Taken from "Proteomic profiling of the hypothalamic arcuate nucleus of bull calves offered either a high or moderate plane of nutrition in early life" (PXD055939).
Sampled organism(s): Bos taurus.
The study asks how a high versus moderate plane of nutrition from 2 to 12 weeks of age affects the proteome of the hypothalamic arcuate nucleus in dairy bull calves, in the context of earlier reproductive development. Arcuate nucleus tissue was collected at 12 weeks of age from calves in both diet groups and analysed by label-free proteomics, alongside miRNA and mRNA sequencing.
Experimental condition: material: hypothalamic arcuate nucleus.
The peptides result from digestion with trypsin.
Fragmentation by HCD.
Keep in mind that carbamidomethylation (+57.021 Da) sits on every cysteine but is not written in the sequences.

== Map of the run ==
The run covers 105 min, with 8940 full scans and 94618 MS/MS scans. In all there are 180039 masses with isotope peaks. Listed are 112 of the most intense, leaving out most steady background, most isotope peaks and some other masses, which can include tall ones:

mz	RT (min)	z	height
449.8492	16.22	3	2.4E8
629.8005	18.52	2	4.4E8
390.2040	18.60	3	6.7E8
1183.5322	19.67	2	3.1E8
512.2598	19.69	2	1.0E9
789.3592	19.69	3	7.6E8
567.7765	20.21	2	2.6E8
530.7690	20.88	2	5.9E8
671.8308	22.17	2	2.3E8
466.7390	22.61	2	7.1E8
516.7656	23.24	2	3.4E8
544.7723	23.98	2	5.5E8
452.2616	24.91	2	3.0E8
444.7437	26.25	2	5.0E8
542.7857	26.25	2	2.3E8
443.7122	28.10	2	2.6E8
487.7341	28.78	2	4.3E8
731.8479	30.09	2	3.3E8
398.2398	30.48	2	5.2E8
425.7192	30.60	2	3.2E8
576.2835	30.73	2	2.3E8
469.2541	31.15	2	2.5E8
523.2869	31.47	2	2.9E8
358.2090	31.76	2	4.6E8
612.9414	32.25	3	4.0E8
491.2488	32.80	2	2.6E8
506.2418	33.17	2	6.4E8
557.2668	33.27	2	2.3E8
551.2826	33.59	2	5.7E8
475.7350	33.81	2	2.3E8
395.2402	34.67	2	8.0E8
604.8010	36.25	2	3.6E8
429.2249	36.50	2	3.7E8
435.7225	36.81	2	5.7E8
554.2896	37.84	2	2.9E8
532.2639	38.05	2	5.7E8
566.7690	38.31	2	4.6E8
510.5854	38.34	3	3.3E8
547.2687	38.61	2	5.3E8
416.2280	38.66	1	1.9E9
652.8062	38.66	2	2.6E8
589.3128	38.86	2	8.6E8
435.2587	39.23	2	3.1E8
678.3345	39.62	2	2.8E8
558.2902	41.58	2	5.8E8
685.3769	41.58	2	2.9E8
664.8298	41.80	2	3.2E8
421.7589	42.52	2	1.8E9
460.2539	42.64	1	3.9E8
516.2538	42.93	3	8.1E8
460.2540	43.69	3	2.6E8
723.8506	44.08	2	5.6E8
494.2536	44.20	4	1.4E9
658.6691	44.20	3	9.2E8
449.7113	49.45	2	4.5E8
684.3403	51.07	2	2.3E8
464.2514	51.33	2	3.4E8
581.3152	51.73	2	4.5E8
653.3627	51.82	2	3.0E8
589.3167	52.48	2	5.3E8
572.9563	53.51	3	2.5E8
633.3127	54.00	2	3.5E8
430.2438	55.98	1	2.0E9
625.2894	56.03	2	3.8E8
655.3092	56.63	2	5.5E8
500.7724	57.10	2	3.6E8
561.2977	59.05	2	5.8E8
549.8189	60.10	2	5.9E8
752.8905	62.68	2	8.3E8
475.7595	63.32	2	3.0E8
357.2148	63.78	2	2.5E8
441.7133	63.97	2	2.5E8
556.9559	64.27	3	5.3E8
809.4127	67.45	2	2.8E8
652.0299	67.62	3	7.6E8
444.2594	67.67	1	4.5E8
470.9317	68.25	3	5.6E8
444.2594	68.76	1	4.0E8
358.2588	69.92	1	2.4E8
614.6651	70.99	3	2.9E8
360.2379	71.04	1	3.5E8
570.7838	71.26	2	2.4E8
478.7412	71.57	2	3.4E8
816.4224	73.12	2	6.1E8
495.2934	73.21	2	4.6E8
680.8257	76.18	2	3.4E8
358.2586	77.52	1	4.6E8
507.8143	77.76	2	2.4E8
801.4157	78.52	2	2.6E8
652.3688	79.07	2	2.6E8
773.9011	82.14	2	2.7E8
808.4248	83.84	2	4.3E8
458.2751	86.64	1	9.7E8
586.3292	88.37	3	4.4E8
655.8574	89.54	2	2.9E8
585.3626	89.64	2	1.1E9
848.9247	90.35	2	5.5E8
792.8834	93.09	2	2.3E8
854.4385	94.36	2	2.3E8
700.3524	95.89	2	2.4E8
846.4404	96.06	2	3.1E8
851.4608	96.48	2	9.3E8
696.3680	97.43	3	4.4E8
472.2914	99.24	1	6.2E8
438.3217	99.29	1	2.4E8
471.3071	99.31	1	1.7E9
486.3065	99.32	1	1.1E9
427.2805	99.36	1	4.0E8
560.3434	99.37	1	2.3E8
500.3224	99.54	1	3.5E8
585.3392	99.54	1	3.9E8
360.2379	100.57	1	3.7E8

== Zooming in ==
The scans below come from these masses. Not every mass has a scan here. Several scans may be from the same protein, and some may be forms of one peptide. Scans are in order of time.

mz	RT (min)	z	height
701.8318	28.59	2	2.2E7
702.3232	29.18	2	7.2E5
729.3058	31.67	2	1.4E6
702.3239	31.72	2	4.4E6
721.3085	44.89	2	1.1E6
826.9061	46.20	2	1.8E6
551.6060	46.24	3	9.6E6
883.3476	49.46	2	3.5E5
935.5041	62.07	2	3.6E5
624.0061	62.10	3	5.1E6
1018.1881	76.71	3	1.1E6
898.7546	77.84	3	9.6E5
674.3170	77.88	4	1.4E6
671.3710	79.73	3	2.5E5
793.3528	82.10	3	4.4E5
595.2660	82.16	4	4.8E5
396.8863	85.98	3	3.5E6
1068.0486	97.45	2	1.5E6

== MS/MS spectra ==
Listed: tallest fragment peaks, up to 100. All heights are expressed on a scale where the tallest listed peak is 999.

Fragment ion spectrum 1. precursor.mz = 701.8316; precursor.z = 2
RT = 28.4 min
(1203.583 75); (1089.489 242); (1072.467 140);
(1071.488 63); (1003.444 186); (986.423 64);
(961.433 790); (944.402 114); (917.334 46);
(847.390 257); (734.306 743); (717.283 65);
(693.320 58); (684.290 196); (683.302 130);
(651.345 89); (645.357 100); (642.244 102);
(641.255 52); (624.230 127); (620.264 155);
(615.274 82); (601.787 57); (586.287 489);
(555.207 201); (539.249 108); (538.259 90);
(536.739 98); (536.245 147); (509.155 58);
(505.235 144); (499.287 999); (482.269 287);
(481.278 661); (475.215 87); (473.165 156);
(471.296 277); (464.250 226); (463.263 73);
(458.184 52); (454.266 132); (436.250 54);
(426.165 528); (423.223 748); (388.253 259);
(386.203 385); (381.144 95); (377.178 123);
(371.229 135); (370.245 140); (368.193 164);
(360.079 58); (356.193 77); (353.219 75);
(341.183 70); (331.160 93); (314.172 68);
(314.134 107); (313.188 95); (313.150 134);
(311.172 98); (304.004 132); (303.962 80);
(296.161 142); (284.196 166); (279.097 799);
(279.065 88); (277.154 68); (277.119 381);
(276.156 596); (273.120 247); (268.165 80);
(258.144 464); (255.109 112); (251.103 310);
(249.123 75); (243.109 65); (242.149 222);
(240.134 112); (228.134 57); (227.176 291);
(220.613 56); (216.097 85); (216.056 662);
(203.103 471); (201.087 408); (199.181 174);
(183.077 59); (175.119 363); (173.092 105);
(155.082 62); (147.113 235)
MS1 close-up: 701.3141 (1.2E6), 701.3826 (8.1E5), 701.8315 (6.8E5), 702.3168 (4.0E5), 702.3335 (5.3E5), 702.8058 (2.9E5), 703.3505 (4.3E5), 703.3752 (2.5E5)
Labelled peaks: y1 +R at 175.12; y3 +SD at 377.18; y4 +Q at 505.24; y5 +D at 620.26; y6 +N at 734.31; y7 +I at 847.39; y8 +N at 961.43; y9 +Q at 1089.49; y10²⁺ +L at 601.79; b2 +EA at 201.09; b3 +L at 314.17; y2-NH3 at 273.12; y6-NH3 at 717.28; y8-NH3 at 944.40; y9-H2O at 1071.49; y9-NH3 at 1072.47; y9-H2O²⁺ at 536.25; y9-NH3²⁺ at 536.74; b2-H2O at 183.08; b3-H2O at 296.16; b5-H2O at 538.26; b5-NH3 at 539.25; b6-H2O at 651.35; a2 at 173.09; prec-NH3²⁺ at 693.32; internal ALQ at 313.19; internal LQN at 356.19
Assignment: EALQNINDQSDR (high)

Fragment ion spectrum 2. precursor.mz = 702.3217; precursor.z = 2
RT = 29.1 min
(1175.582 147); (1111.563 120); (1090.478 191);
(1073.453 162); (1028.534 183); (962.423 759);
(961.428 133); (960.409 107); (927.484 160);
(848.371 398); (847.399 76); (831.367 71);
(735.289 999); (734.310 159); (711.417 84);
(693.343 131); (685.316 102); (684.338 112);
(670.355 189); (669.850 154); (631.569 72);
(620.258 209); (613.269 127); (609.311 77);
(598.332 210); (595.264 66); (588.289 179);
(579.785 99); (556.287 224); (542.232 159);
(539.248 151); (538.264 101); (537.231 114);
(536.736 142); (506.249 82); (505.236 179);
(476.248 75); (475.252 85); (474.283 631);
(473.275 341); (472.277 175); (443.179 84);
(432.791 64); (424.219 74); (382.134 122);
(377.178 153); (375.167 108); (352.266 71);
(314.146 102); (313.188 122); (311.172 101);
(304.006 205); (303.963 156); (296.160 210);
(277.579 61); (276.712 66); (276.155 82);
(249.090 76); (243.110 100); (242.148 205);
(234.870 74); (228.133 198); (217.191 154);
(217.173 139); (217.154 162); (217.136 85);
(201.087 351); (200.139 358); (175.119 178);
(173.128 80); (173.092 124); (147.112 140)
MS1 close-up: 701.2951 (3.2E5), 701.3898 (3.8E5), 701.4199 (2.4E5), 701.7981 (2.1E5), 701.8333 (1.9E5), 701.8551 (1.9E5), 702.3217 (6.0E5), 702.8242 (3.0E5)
Compared with scan 1, the neutral mass is about 0.98 Da heavier. The peaks in common include scan 1's b2, y1, y3, y4 and y5. Shifted by that mass: that scan's y6 to 735.29, y7 to 848.37, y8 to 962.42, y9 to 1090.48.
Labelled peaks: y1 +R at 175.12; y3 +SD at 377.18; y4 +Q at 505.24; y5 +D at 620.26; y6 +N[Deamidated] at 735.29; y7 +I at 848.37; y8 +N at 962.42; y9 +Q at 1090.48; b2 +EA at 201.09; y9-NH3 at 1073.45; y9-H2O²⁺ at 536.74; y9-NH3²⁺ at 537.23; b3-H2O at 296.16; b4-H2O at 424.22; b5-H2O at 538.26; b5-NH3 at 539.25; a2 at 173.09; internal ALQ at 313.19
Assignment: EALQNIN[Deamidated]DQSDR (high)

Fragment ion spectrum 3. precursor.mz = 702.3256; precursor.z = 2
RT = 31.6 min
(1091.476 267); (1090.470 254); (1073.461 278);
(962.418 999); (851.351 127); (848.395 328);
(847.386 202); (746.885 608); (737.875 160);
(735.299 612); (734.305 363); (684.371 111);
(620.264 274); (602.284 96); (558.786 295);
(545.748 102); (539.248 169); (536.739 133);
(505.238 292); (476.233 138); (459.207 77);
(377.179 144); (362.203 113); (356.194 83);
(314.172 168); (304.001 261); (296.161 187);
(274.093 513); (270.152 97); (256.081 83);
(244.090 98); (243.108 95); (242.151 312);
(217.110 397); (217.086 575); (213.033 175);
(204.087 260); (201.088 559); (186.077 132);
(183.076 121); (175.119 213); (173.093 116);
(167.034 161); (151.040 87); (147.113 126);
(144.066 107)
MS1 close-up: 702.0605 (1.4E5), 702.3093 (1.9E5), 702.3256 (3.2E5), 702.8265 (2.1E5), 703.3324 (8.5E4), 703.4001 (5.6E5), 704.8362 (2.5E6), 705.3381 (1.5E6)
Same precursor as scan 2, but 2 min later. A modification may sit on another residue here, which would move the fragments between the two sites. Recurring here: that scan's b2, y1, y3, y4, y5, y8 and y9.
Labelled peaks: y1 +R at 175.12; y3 +SD at 377.18; y4 +Q at 505.24; y5 +D at 620.26; y6 +N at 734.31; y7 +I at 847.39; y8 +N[Deamidated] at 962.42; y9 +Q at 1090.47; y9²⁺ at 545.75; y10²⁺ +L at 602.28; b2 +EA at 201.09; b3 +L at 314.17; y9-NH3 at 1073.46; y9-H2O²⁺ at 536.74; b2-H2O at 183.08; b3-H2O at 296.16; b5-H2O at 539.25; a2 at 173.09; internal LQ at 242.15; y9 isotope at 1091.48
Assignment: EALQN[Deamidated]INDQSDR (high)

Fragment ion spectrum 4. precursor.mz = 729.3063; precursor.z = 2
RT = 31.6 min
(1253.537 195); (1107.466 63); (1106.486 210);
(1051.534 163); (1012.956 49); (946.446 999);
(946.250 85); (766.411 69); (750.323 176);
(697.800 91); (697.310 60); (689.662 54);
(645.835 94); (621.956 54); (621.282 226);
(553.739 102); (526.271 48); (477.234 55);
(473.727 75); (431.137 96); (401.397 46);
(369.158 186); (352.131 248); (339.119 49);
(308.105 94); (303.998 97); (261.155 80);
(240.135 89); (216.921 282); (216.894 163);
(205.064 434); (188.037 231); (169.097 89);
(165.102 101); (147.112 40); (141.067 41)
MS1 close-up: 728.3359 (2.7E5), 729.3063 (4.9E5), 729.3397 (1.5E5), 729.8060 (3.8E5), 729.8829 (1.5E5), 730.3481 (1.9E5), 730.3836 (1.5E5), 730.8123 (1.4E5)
Labelled peaks: y1 +K at 147.11; y2 +N at 261.16; y4 +SE at 477.23; y6 +GS at 621.28; y7 +E at 750.32; y9 +PV at 946.45; y9²⁺ at 473.73; y10 +C at 1106.49; y10²⁺ at 553.74; y11 +F at 1253.54; b2 +GM[Oxidation] at 205.06; b3 +F at 352.13; b2-CH4SO at 141.07; internal FC at 308.11
Assignment: GM[Oxidation]FCPVEGSSENK (high)

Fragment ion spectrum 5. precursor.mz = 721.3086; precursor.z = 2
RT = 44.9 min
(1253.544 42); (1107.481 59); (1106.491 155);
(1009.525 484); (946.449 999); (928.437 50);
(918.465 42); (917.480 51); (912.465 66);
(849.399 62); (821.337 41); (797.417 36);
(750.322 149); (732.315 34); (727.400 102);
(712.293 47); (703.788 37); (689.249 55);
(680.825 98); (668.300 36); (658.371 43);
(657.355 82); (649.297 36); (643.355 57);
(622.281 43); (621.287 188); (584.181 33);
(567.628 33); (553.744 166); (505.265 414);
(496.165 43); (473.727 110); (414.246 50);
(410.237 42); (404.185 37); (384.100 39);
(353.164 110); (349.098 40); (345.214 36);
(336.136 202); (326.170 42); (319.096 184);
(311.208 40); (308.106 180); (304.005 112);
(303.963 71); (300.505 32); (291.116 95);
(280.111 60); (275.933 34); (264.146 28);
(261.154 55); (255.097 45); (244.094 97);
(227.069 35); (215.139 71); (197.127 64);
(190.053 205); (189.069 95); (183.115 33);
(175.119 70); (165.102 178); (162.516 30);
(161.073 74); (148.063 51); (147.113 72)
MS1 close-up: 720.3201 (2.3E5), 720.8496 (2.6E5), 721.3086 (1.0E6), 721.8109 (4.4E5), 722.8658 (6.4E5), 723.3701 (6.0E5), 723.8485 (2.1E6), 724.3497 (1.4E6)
Relative to scan 4, the neutral mass is about 16.00 Da lighter. Shared peaks include that scan's y2, y6, y7, y9, y9²⁺, y10, y10²⁺ and y11. Moved by the same mass: scan 4's b2 to 189.07, b3 to 336.14.
Labelled peaks: y1 +K at 147.11; y2 +N at 261.15; y6 at 621.29; y7 +E at 750.32; y8 +V at 849.40; y9 +P at 946.45; y9²⁺ at 473.73; y10 +C at 1106.49; y10²⁺ at 553.74; y11 +F at 1253.54; b2 +GM at 189.07; b3 +F at 336.14; b4 +C at 496.17; b7 +PVE at 821.34; y7-H2O at 732.32; y9-H2O at 928.44; a2 at 161.07; prec-H2O²⁺ at 712.29; internal PVE at 326.17
Assignment: GMFCPVEGSSENK (high)

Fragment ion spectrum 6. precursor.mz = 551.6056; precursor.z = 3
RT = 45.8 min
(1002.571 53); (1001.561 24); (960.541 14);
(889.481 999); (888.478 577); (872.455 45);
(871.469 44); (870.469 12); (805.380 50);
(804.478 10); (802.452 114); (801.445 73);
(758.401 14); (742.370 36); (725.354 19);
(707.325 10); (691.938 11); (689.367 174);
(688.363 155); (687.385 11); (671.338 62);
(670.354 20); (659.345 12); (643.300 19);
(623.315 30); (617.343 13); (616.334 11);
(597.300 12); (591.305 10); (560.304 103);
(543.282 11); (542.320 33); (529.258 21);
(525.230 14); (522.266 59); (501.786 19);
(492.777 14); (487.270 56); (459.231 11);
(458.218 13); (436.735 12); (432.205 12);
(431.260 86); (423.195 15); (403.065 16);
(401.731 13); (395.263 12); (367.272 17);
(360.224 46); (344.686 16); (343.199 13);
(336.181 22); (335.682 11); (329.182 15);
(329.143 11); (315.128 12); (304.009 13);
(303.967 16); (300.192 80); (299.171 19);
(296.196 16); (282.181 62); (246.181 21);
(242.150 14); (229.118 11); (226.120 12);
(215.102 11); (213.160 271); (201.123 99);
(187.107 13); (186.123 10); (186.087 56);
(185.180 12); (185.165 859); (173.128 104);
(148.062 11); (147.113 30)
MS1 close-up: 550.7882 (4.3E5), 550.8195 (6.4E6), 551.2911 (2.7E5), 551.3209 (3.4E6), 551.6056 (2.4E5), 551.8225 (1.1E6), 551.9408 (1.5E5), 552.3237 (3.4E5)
Labelled peaks: y4 at 522.27; y5 +T at 623.32; b2 +DV at 215.10; b4 +AH at 423.20; b8 at 805.38; a2 at 187.11
Assignment: DVAHLGPDPQTPYSR (fairly high)

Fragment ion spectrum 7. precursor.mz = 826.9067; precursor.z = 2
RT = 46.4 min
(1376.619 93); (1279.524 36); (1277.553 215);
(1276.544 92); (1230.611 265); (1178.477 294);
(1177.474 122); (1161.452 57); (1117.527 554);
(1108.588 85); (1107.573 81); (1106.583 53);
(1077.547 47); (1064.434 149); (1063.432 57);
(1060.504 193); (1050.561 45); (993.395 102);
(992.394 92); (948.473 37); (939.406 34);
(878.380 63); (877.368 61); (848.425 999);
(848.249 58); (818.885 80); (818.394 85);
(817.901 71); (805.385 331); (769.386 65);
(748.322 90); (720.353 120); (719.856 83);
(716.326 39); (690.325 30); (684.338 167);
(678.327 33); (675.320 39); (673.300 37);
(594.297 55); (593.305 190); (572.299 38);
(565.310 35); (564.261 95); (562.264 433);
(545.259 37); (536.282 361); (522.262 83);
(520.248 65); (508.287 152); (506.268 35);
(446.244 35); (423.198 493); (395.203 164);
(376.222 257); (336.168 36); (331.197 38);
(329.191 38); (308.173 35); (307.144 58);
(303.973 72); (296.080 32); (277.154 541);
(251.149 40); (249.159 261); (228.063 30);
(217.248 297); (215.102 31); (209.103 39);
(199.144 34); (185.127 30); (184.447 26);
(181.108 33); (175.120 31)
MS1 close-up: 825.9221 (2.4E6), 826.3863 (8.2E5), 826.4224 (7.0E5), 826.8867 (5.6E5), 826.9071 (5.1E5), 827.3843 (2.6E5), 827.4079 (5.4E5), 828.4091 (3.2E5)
Same neutral mass as scan 6, in a different charge state. Recurring here: scan 6's b2, b4, b8 and y4.
Labelled peaks: y1 +R at 175.12; y4 +PYS at 522.26; y7 +PQT at 848.43; y9 +PD at 1060.50; y10 +G at 1117.53; y11 +L at 1230.61; y12²⁺ +H at 684.34; y13²⁺ +A at 719.86; y14²⁺ +V at 769.39; b2 +DV at 215.10; b4 +AH at 423.20; b5 +L at 536.28; b6 +G at 593.31; b8 +PD at 805.39; a4 at 395.20; a5 at 508.29; a6 at 565.31; prec-H2O²⁺ at 817.90; prec-NH3²⁺ at 818.39; internal AH-CO at 181.11; internal AH at 209.10; internal HL at 251.15; internal VAH at 308.17; y13²⁺ isotope at 720.35
Assignment: DVAHLGPDPQTPYSR (high)
Likely co-fragmented peptide: YLVVNADEGEPGTCK (2+, m/z 826.39): b2 at 277.15; y2 at 307.14; b3 at 376.22; y5 at 562.26; y8 at 877.37; y9 at 992.39; y10 at 1063.43; y11 at 1177.47; y12 at 1276.54

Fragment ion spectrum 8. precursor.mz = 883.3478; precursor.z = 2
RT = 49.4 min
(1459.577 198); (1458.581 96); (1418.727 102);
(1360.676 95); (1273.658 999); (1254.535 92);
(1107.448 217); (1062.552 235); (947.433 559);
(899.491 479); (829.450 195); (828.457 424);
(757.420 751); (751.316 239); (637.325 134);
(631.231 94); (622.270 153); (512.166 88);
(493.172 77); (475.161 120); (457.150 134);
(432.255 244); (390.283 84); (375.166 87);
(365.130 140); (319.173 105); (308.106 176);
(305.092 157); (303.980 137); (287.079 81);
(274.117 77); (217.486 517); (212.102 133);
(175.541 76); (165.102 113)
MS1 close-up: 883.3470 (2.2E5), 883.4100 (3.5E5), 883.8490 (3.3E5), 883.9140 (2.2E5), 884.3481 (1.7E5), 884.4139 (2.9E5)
Labelled peaks: y6 at 622.27; y7 +E at 751.32; y9 +PV at 947.43; y10 +C at 1107.45; y11 +F at 1254.54; y13 +GM[Oxidation] at 1458.58; b2 +FC at 308.11; b3 +G at 365.13; b4 +M[Oxidation] at 512.17
Assignment: FCGM[Oxidation]FCPVEGSSEN[Deamidated]K (fairly high)

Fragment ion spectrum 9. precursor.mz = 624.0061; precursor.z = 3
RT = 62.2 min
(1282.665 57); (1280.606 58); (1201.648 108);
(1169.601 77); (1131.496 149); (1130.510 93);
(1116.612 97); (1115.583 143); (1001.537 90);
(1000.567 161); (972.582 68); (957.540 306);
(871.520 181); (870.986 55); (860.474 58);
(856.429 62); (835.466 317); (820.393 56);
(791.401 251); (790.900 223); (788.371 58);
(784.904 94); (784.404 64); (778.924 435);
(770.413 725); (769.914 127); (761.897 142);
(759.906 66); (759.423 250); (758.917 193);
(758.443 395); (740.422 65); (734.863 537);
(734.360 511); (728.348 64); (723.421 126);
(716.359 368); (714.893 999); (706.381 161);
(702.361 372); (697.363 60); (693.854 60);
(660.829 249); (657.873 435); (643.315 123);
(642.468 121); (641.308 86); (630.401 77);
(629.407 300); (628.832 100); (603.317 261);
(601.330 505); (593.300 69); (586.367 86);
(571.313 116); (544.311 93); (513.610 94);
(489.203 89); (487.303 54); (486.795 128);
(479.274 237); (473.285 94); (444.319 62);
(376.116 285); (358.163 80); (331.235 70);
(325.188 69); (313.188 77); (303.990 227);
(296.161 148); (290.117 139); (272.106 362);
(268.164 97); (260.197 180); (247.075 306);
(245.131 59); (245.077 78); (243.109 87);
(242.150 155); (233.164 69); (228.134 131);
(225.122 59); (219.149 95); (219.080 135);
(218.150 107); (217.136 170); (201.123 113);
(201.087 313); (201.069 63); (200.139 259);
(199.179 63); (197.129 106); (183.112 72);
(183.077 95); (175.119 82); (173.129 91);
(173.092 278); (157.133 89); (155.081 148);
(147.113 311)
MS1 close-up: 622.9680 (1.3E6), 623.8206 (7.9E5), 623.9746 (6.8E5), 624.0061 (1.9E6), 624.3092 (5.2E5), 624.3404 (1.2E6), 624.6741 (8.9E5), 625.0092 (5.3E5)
Compared with scan 1, this peptide measures about 467.35 Da heavier. Recurring here: that scan's b2. Moved by the same mass, divided by the ion's charge: scan 1's y1 to 642.47 (y5 here), y4 to 972.58 (y8 here), y6 to 1201.65 (y10 here), y10²⁺ to 835.47 (y14²⁺ here).
Labelled peaks: y1 +K at 147.11; y2 +I at 260.20; y5 +RLL at 642.47; y8 +QSD at 972.58; y8²⁺ at 486.80; y9²⁺ +D at 544.31; y10 +N at 1201.65; y10²⁺ at 601.33; y11²⁺ +I at 657.87; y12²⁺ +N at 714.89; y13²⁺ +Q at 778.92; y14²⁺ +L at 835.47; y15²⁺ +A at 870.99; b2 +EA at 201.09; y12-NH3²⁺ at 706.38; y13-H2O²⁺ at 769.91; y13-NH3²⁺ at 770.41; b2-H2O at 183.08; b3-H2O at 296.16; a2 at 173.09; internal ALQ at 313.19
Assignment: EALQNINDQSDRLLIK (high)
Likely co-fragmented peptide: MDELEGQLLAK (2+, m/z 623.82): y2 at 218.15; b2 at 247.08; y3 at 331.24; b3 at 376.12; y4 at 444.32; b4 at 489.20; y7 at 758.44; y8 at 871.52; y9 at 1000.57

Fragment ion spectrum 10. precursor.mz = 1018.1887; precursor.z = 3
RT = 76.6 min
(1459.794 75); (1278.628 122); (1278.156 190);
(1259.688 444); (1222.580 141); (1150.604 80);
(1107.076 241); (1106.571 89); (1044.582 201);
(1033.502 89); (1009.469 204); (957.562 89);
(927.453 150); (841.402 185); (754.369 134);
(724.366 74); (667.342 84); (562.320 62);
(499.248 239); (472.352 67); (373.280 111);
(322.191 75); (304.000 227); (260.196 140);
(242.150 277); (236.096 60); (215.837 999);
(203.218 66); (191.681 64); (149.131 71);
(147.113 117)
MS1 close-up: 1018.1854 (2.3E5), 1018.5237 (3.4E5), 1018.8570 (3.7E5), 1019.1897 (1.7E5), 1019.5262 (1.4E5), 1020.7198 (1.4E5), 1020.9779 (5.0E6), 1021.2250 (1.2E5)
Labelled peaks: y1 +K at 147.11; y2 +L at 260.20; y3 +L at 373.28; y4 +V at 472.35; y8 at 957.56; y9 +S at 1044.58; y11 +SQ at 1259.69; y13 +TV at 1459.79; y20²⁺ at 1106.57; b2 +LQ at 242.15; b4 +EQ at 499.25; b6 +PA at 667.34; b7 +S at 754.37; b8 +S at 841.40
Assignment: LQEQPASSPQGVQQDTVSQSLDQEVLLK (fairly high)

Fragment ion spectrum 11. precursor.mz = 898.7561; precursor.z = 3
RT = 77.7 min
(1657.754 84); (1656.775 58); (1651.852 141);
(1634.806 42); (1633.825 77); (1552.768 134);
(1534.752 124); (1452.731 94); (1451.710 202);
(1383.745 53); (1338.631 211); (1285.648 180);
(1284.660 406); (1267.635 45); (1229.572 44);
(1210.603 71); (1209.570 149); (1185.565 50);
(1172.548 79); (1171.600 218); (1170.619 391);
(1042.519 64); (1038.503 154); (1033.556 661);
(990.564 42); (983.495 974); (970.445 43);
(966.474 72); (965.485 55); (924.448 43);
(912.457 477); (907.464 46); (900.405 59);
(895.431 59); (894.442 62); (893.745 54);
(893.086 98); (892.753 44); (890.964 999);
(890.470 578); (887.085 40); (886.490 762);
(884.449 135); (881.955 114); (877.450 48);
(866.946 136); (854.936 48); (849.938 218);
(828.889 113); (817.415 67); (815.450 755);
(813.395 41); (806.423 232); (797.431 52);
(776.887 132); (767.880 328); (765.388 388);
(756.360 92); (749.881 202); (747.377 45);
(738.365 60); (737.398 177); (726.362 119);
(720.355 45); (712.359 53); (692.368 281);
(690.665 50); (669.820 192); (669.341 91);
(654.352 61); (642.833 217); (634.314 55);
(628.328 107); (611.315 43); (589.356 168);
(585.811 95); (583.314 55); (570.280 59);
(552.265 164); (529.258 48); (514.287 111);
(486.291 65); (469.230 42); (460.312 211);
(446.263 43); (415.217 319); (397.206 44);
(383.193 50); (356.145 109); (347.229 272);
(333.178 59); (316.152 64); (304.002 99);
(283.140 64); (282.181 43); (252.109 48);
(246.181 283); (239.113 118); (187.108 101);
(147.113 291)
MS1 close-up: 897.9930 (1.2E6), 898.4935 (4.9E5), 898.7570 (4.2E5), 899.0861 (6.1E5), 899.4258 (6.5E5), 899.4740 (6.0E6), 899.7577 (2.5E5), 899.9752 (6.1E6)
Labelled peaks: y1 +K at 147.11; y3 +GE at 333.18; y4 +L at 446.26; y5 +H at 583.31; y6 +A at 654.35; y9 +DCL at 1042.52; y15 at 1656.78; y15²⁺ at 828.89; b2 +HT at 239.11; b6 at 669.34; b7 +S at 756.36; b9 +PA at 924.45; b10 +N at 1038.50; y3-NH3 at 316.15; b7-H2O at 738.37; b22-H2O²⁺ at 1172.55; prec-H2O³⁺ at 892.75; prec-NH3³⁺ at 893.09
Assignment: HTSPVFSPANPDSSVEDCLAHLGEK (fairly high)
Likely co-fragmented peptide: VSLDVNHFAPEELTVK (2+, m/z 899.47): b2 at 187.11; y2 at 246.18; y3 at 347.23; b4 at 415.22; y4 at 460.31; b5 at 514.29; y5 at 589.36; b6 at 628.33; b7 at 765.39; y7 at 815.45; y8 at 886.49; b8 at 912.46; b9 at 983.50; y9 at 1033.56; y10 at 1170.62; y11 at 1284.66; b12 at 1338.63; b13 at 1451.71; b14 at 1552.77

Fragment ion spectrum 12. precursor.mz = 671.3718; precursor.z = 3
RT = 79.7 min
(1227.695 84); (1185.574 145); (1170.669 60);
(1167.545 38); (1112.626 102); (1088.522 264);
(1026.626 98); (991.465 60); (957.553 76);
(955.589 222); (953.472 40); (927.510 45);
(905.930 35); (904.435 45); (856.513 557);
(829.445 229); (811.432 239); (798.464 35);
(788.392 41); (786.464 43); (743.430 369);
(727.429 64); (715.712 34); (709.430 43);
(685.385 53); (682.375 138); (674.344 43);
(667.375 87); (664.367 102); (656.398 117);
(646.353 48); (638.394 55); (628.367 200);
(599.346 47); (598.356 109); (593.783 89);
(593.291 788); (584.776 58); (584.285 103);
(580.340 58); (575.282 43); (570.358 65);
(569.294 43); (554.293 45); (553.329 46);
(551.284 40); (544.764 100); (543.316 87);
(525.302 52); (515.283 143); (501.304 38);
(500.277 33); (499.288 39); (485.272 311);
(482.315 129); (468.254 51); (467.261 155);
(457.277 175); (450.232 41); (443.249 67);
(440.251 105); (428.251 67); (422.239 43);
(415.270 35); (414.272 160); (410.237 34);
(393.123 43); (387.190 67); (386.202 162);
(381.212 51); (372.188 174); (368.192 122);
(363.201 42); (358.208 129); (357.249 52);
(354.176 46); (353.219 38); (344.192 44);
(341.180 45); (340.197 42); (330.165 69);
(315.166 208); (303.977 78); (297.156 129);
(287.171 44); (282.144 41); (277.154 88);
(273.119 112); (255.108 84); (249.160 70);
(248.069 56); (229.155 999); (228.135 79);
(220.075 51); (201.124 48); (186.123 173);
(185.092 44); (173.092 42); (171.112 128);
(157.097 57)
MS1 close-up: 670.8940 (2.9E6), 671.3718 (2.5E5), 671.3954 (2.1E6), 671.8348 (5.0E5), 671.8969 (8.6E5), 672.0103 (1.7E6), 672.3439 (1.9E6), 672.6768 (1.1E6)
Labelled peaks: y8 at 957.55; y12²⁺ at 664.37; b2 +VQ at 228.14; b3 +S at 315.17; b4 +I at 428.25; b5 +S at 515.28; b6 +L at 628.37; b7 +G at 685.39; b16²⁺ at 811.43; y7-NH3²⁺ at 422.24; b3-H2O at 297.16; b4-H2O at 410.24; b7-H2O at 667.38; a3 at 287.17
Assignment: VQSISLGQGQGPIAERMIK (fairly high)
Likely co-fragmented peptide: LGGSAVISLEGKPL (2+, m/z 670.89): b2 at 171.11; y2 at 229.16; y3 at 357.25; b5 at 386.20; y4 at 414.27; b6 at 485.27; y5 at 543.32; b7 at 598.36; y6 at 656.40; y7 at 743.43; y8 at 856.51; b10 at 927.51; y9 at 955.59; y10 at 1026.63; b12 at 1112.63; y12 at 1170.67; y13 at 1227.70

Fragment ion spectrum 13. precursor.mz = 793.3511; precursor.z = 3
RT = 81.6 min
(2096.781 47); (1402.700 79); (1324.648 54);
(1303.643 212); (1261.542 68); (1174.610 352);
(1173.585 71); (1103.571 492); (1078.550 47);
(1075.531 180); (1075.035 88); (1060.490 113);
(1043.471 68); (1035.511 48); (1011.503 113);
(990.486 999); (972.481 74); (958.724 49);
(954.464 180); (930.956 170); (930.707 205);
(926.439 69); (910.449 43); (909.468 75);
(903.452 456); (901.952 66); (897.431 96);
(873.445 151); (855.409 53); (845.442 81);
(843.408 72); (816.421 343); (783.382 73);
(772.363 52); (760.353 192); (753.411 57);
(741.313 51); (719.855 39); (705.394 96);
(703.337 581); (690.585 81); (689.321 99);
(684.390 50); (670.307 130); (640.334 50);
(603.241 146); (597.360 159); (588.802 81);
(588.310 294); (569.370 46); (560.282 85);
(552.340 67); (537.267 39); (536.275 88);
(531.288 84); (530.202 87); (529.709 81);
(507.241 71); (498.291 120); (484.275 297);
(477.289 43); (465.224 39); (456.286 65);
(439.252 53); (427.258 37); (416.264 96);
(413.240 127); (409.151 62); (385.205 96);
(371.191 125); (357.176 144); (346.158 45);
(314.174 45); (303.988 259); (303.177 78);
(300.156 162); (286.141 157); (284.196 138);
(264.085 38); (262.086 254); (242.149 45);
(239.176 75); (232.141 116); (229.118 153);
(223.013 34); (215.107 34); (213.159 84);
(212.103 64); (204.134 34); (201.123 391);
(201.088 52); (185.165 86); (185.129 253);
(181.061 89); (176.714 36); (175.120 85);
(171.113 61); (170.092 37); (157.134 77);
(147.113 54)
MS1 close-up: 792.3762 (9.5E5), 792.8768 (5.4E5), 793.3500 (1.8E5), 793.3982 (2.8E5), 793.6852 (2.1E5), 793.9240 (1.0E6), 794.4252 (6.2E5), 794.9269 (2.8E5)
Labelled peaks: y1 +K at 147.11; y2 +G at 204.13; y5 +SSE at 507.24; y6 +Y at 670.31; y7 +L at 783.38; y8 +N at 897.43; y9 +Y at 1060.49; y10 +L at 1173.59; b8²⁺ at 529.71; b9²⁺ +F at 603.24; b11²⁺ +LY at 741.31; y9-NH3 at 1043.47; y11-NH3 at 1303.64
Assignment: CHEHYTTEFLYNLYSSEGK (fairly high)
Likely co-fragmented peptide: LAVEALSSLDGDLAGR (2+, m/z 793.92): y1 at 175.12; b2 at 185.13; y2 at 232.14; b3 at 284.20; y3 at 303.18; b4 at 413.24; y4 at 416.26; b5 at 484.28; y5 at 531.29; y6 at 588.31; b6 at 597.36; b7 at 684.39; y7 at 703.34; y8 at 816.42; y9 at 903.45; y10 at 990.49; y11 at 1103.57; y12 at 1174.61

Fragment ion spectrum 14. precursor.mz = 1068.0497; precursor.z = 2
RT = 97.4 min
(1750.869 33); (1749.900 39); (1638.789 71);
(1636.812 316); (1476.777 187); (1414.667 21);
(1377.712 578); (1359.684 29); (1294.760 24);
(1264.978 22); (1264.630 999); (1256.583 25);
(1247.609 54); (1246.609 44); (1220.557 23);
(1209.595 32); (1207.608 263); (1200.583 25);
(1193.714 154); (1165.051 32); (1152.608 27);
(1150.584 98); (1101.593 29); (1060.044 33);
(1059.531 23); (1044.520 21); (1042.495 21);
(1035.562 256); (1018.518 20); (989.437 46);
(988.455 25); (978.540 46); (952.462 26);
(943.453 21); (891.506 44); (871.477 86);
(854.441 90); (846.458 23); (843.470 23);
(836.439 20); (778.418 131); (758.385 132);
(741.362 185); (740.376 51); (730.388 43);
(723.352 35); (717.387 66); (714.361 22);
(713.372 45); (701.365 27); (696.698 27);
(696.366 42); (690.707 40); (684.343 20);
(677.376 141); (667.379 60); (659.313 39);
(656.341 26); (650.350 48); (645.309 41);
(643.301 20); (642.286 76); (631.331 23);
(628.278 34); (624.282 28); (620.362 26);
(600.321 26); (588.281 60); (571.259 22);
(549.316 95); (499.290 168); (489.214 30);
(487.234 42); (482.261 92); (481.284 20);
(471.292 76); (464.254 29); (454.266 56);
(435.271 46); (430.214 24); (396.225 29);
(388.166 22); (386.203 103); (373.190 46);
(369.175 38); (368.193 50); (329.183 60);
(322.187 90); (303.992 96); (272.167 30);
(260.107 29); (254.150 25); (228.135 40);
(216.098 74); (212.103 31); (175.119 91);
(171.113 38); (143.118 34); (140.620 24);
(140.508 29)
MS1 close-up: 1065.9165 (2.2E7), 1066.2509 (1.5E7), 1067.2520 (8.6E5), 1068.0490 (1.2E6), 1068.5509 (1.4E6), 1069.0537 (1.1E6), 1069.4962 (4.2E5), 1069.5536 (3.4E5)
Labelled peaks: y1 +R at 175.12; y2 +F at 322.19; y3 +I at 435.27; y4 +N at 549.32; y6 +GA at 677.38; y7 +T at 778.42; y8 +L at 891.51; y9 +S at 978.54; y10 +G at 1035.56; y11 +D at 1150.58; y12 +G at 1207.61; y13 +G at 1264.63; y14 +I at 1377.71; y15 +V at 1476.78; y16 +C at 1636.81; y17 +L at 1749.90; b2 +GI at 171.11; b4 +TN at 386.20; b5 +L at 499.29; b6 +C at 659.31; b7 +V at 758.39; b8 +I at 871.48; y13-H2O at 1246.61; y13-NH3 at 1247.61; y15-NH3²⁺ at 730.39; b3-H2O at 254.15; b4-H2O at 368.19; b4-NH3 at 369.18; b5-H2O at 481.28; b5-NH3 at 482.26; b6-NH3 at 642.29; b7-H2O at 740.38; b7-NH3 at 741.36; b8-NH3 at 854.44; a2 at 143.12; a5 at 471.29; prec-NH3²⁺ at 1059.53; internal TN at 216.10; internal NL at 228.14; internal CV at 260.11; internal ITN at 329.18; internal LCV at 373.19; internal NLC at 388.17; internal CVIG at 430.21; internal NLCV at 487.23; internal TNLC at 489.21
Assignment: GITNLCVIGGDGSLTGANIFR (high)

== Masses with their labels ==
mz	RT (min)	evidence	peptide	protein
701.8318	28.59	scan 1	EALQNINDQSDR	DPYSL2
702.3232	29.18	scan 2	EALQNIN[Deamidated]DQSDR	DPYSL2
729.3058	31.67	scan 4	GM[Oxidation]FCPVEGSSENK	DPYSL2
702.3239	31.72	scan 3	EALQN[Deamidated]INDQSDR	DPYSL2
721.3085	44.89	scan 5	GMFCPVEGSSENK	DPYSL2
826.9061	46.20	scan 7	DVAHLGPDPQTPYSR	DPYSL2
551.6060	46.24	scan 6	DVAHLGPDPQTPYSR	DPYSL2
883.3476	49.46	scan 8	FCGM[Oxidation]FCPVEGSSEN[Deamidated]K	DPYSL2
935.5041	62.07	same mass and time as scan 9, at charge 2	EALQNINDQSDRLLIK	DPYSL2
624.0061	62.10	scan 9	EALQNINDQSDRLLIK	DPYSL2
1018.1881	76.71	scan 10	LQEQPASSPQGVQQDTVSQSLDQEVLLK	BCL2L13
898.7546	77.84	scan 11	HTSPVFSPANPDSSVEDCLAHLGEK	BCL2L13
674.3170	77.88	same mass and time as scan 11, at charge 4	HTSPVFSPANPDSSVEDCLAHLGEK	BCL2L13
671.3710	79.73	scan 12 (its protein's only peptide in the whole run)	VQSISLGQGQGPIAERMIK	DNAH6 (rests on one peptide)
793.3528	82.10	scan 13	CHEHYTTEFLYNLYSSEGK	PFKL
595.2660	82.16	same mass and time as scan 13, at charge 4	CHEHYTTEFLYNLYSSEGK	PFKL
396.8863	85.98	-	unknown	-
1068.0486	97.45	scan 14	GITNLCVIGGDGSLTGANIFR	PFKL

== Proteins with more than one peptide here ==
- Scans 1, 2, 3, 4, 5, 6, 7, 8 and 9: 5 peptides of Dihydropyrimidinase-related protein 2 (DPYSL2, A0A3Q1MFI5). These scans cover residues 34-48, 70-84 and 110-125 of its 677 residues.
- Scans 10 and 11: 2 peptides of BCL2 like 13 (BCL2L13, A0AAA9SC71). These scans cover residues 31-58 and 86-110 of its 279 residues.
- Scans 13 and 14: 2 peptides of ATP-dependent 6-phosphofructokinase, liver type (PFKL, A1A4J1). These scans cover residues 109-129 and 630-648 of its 780 residues.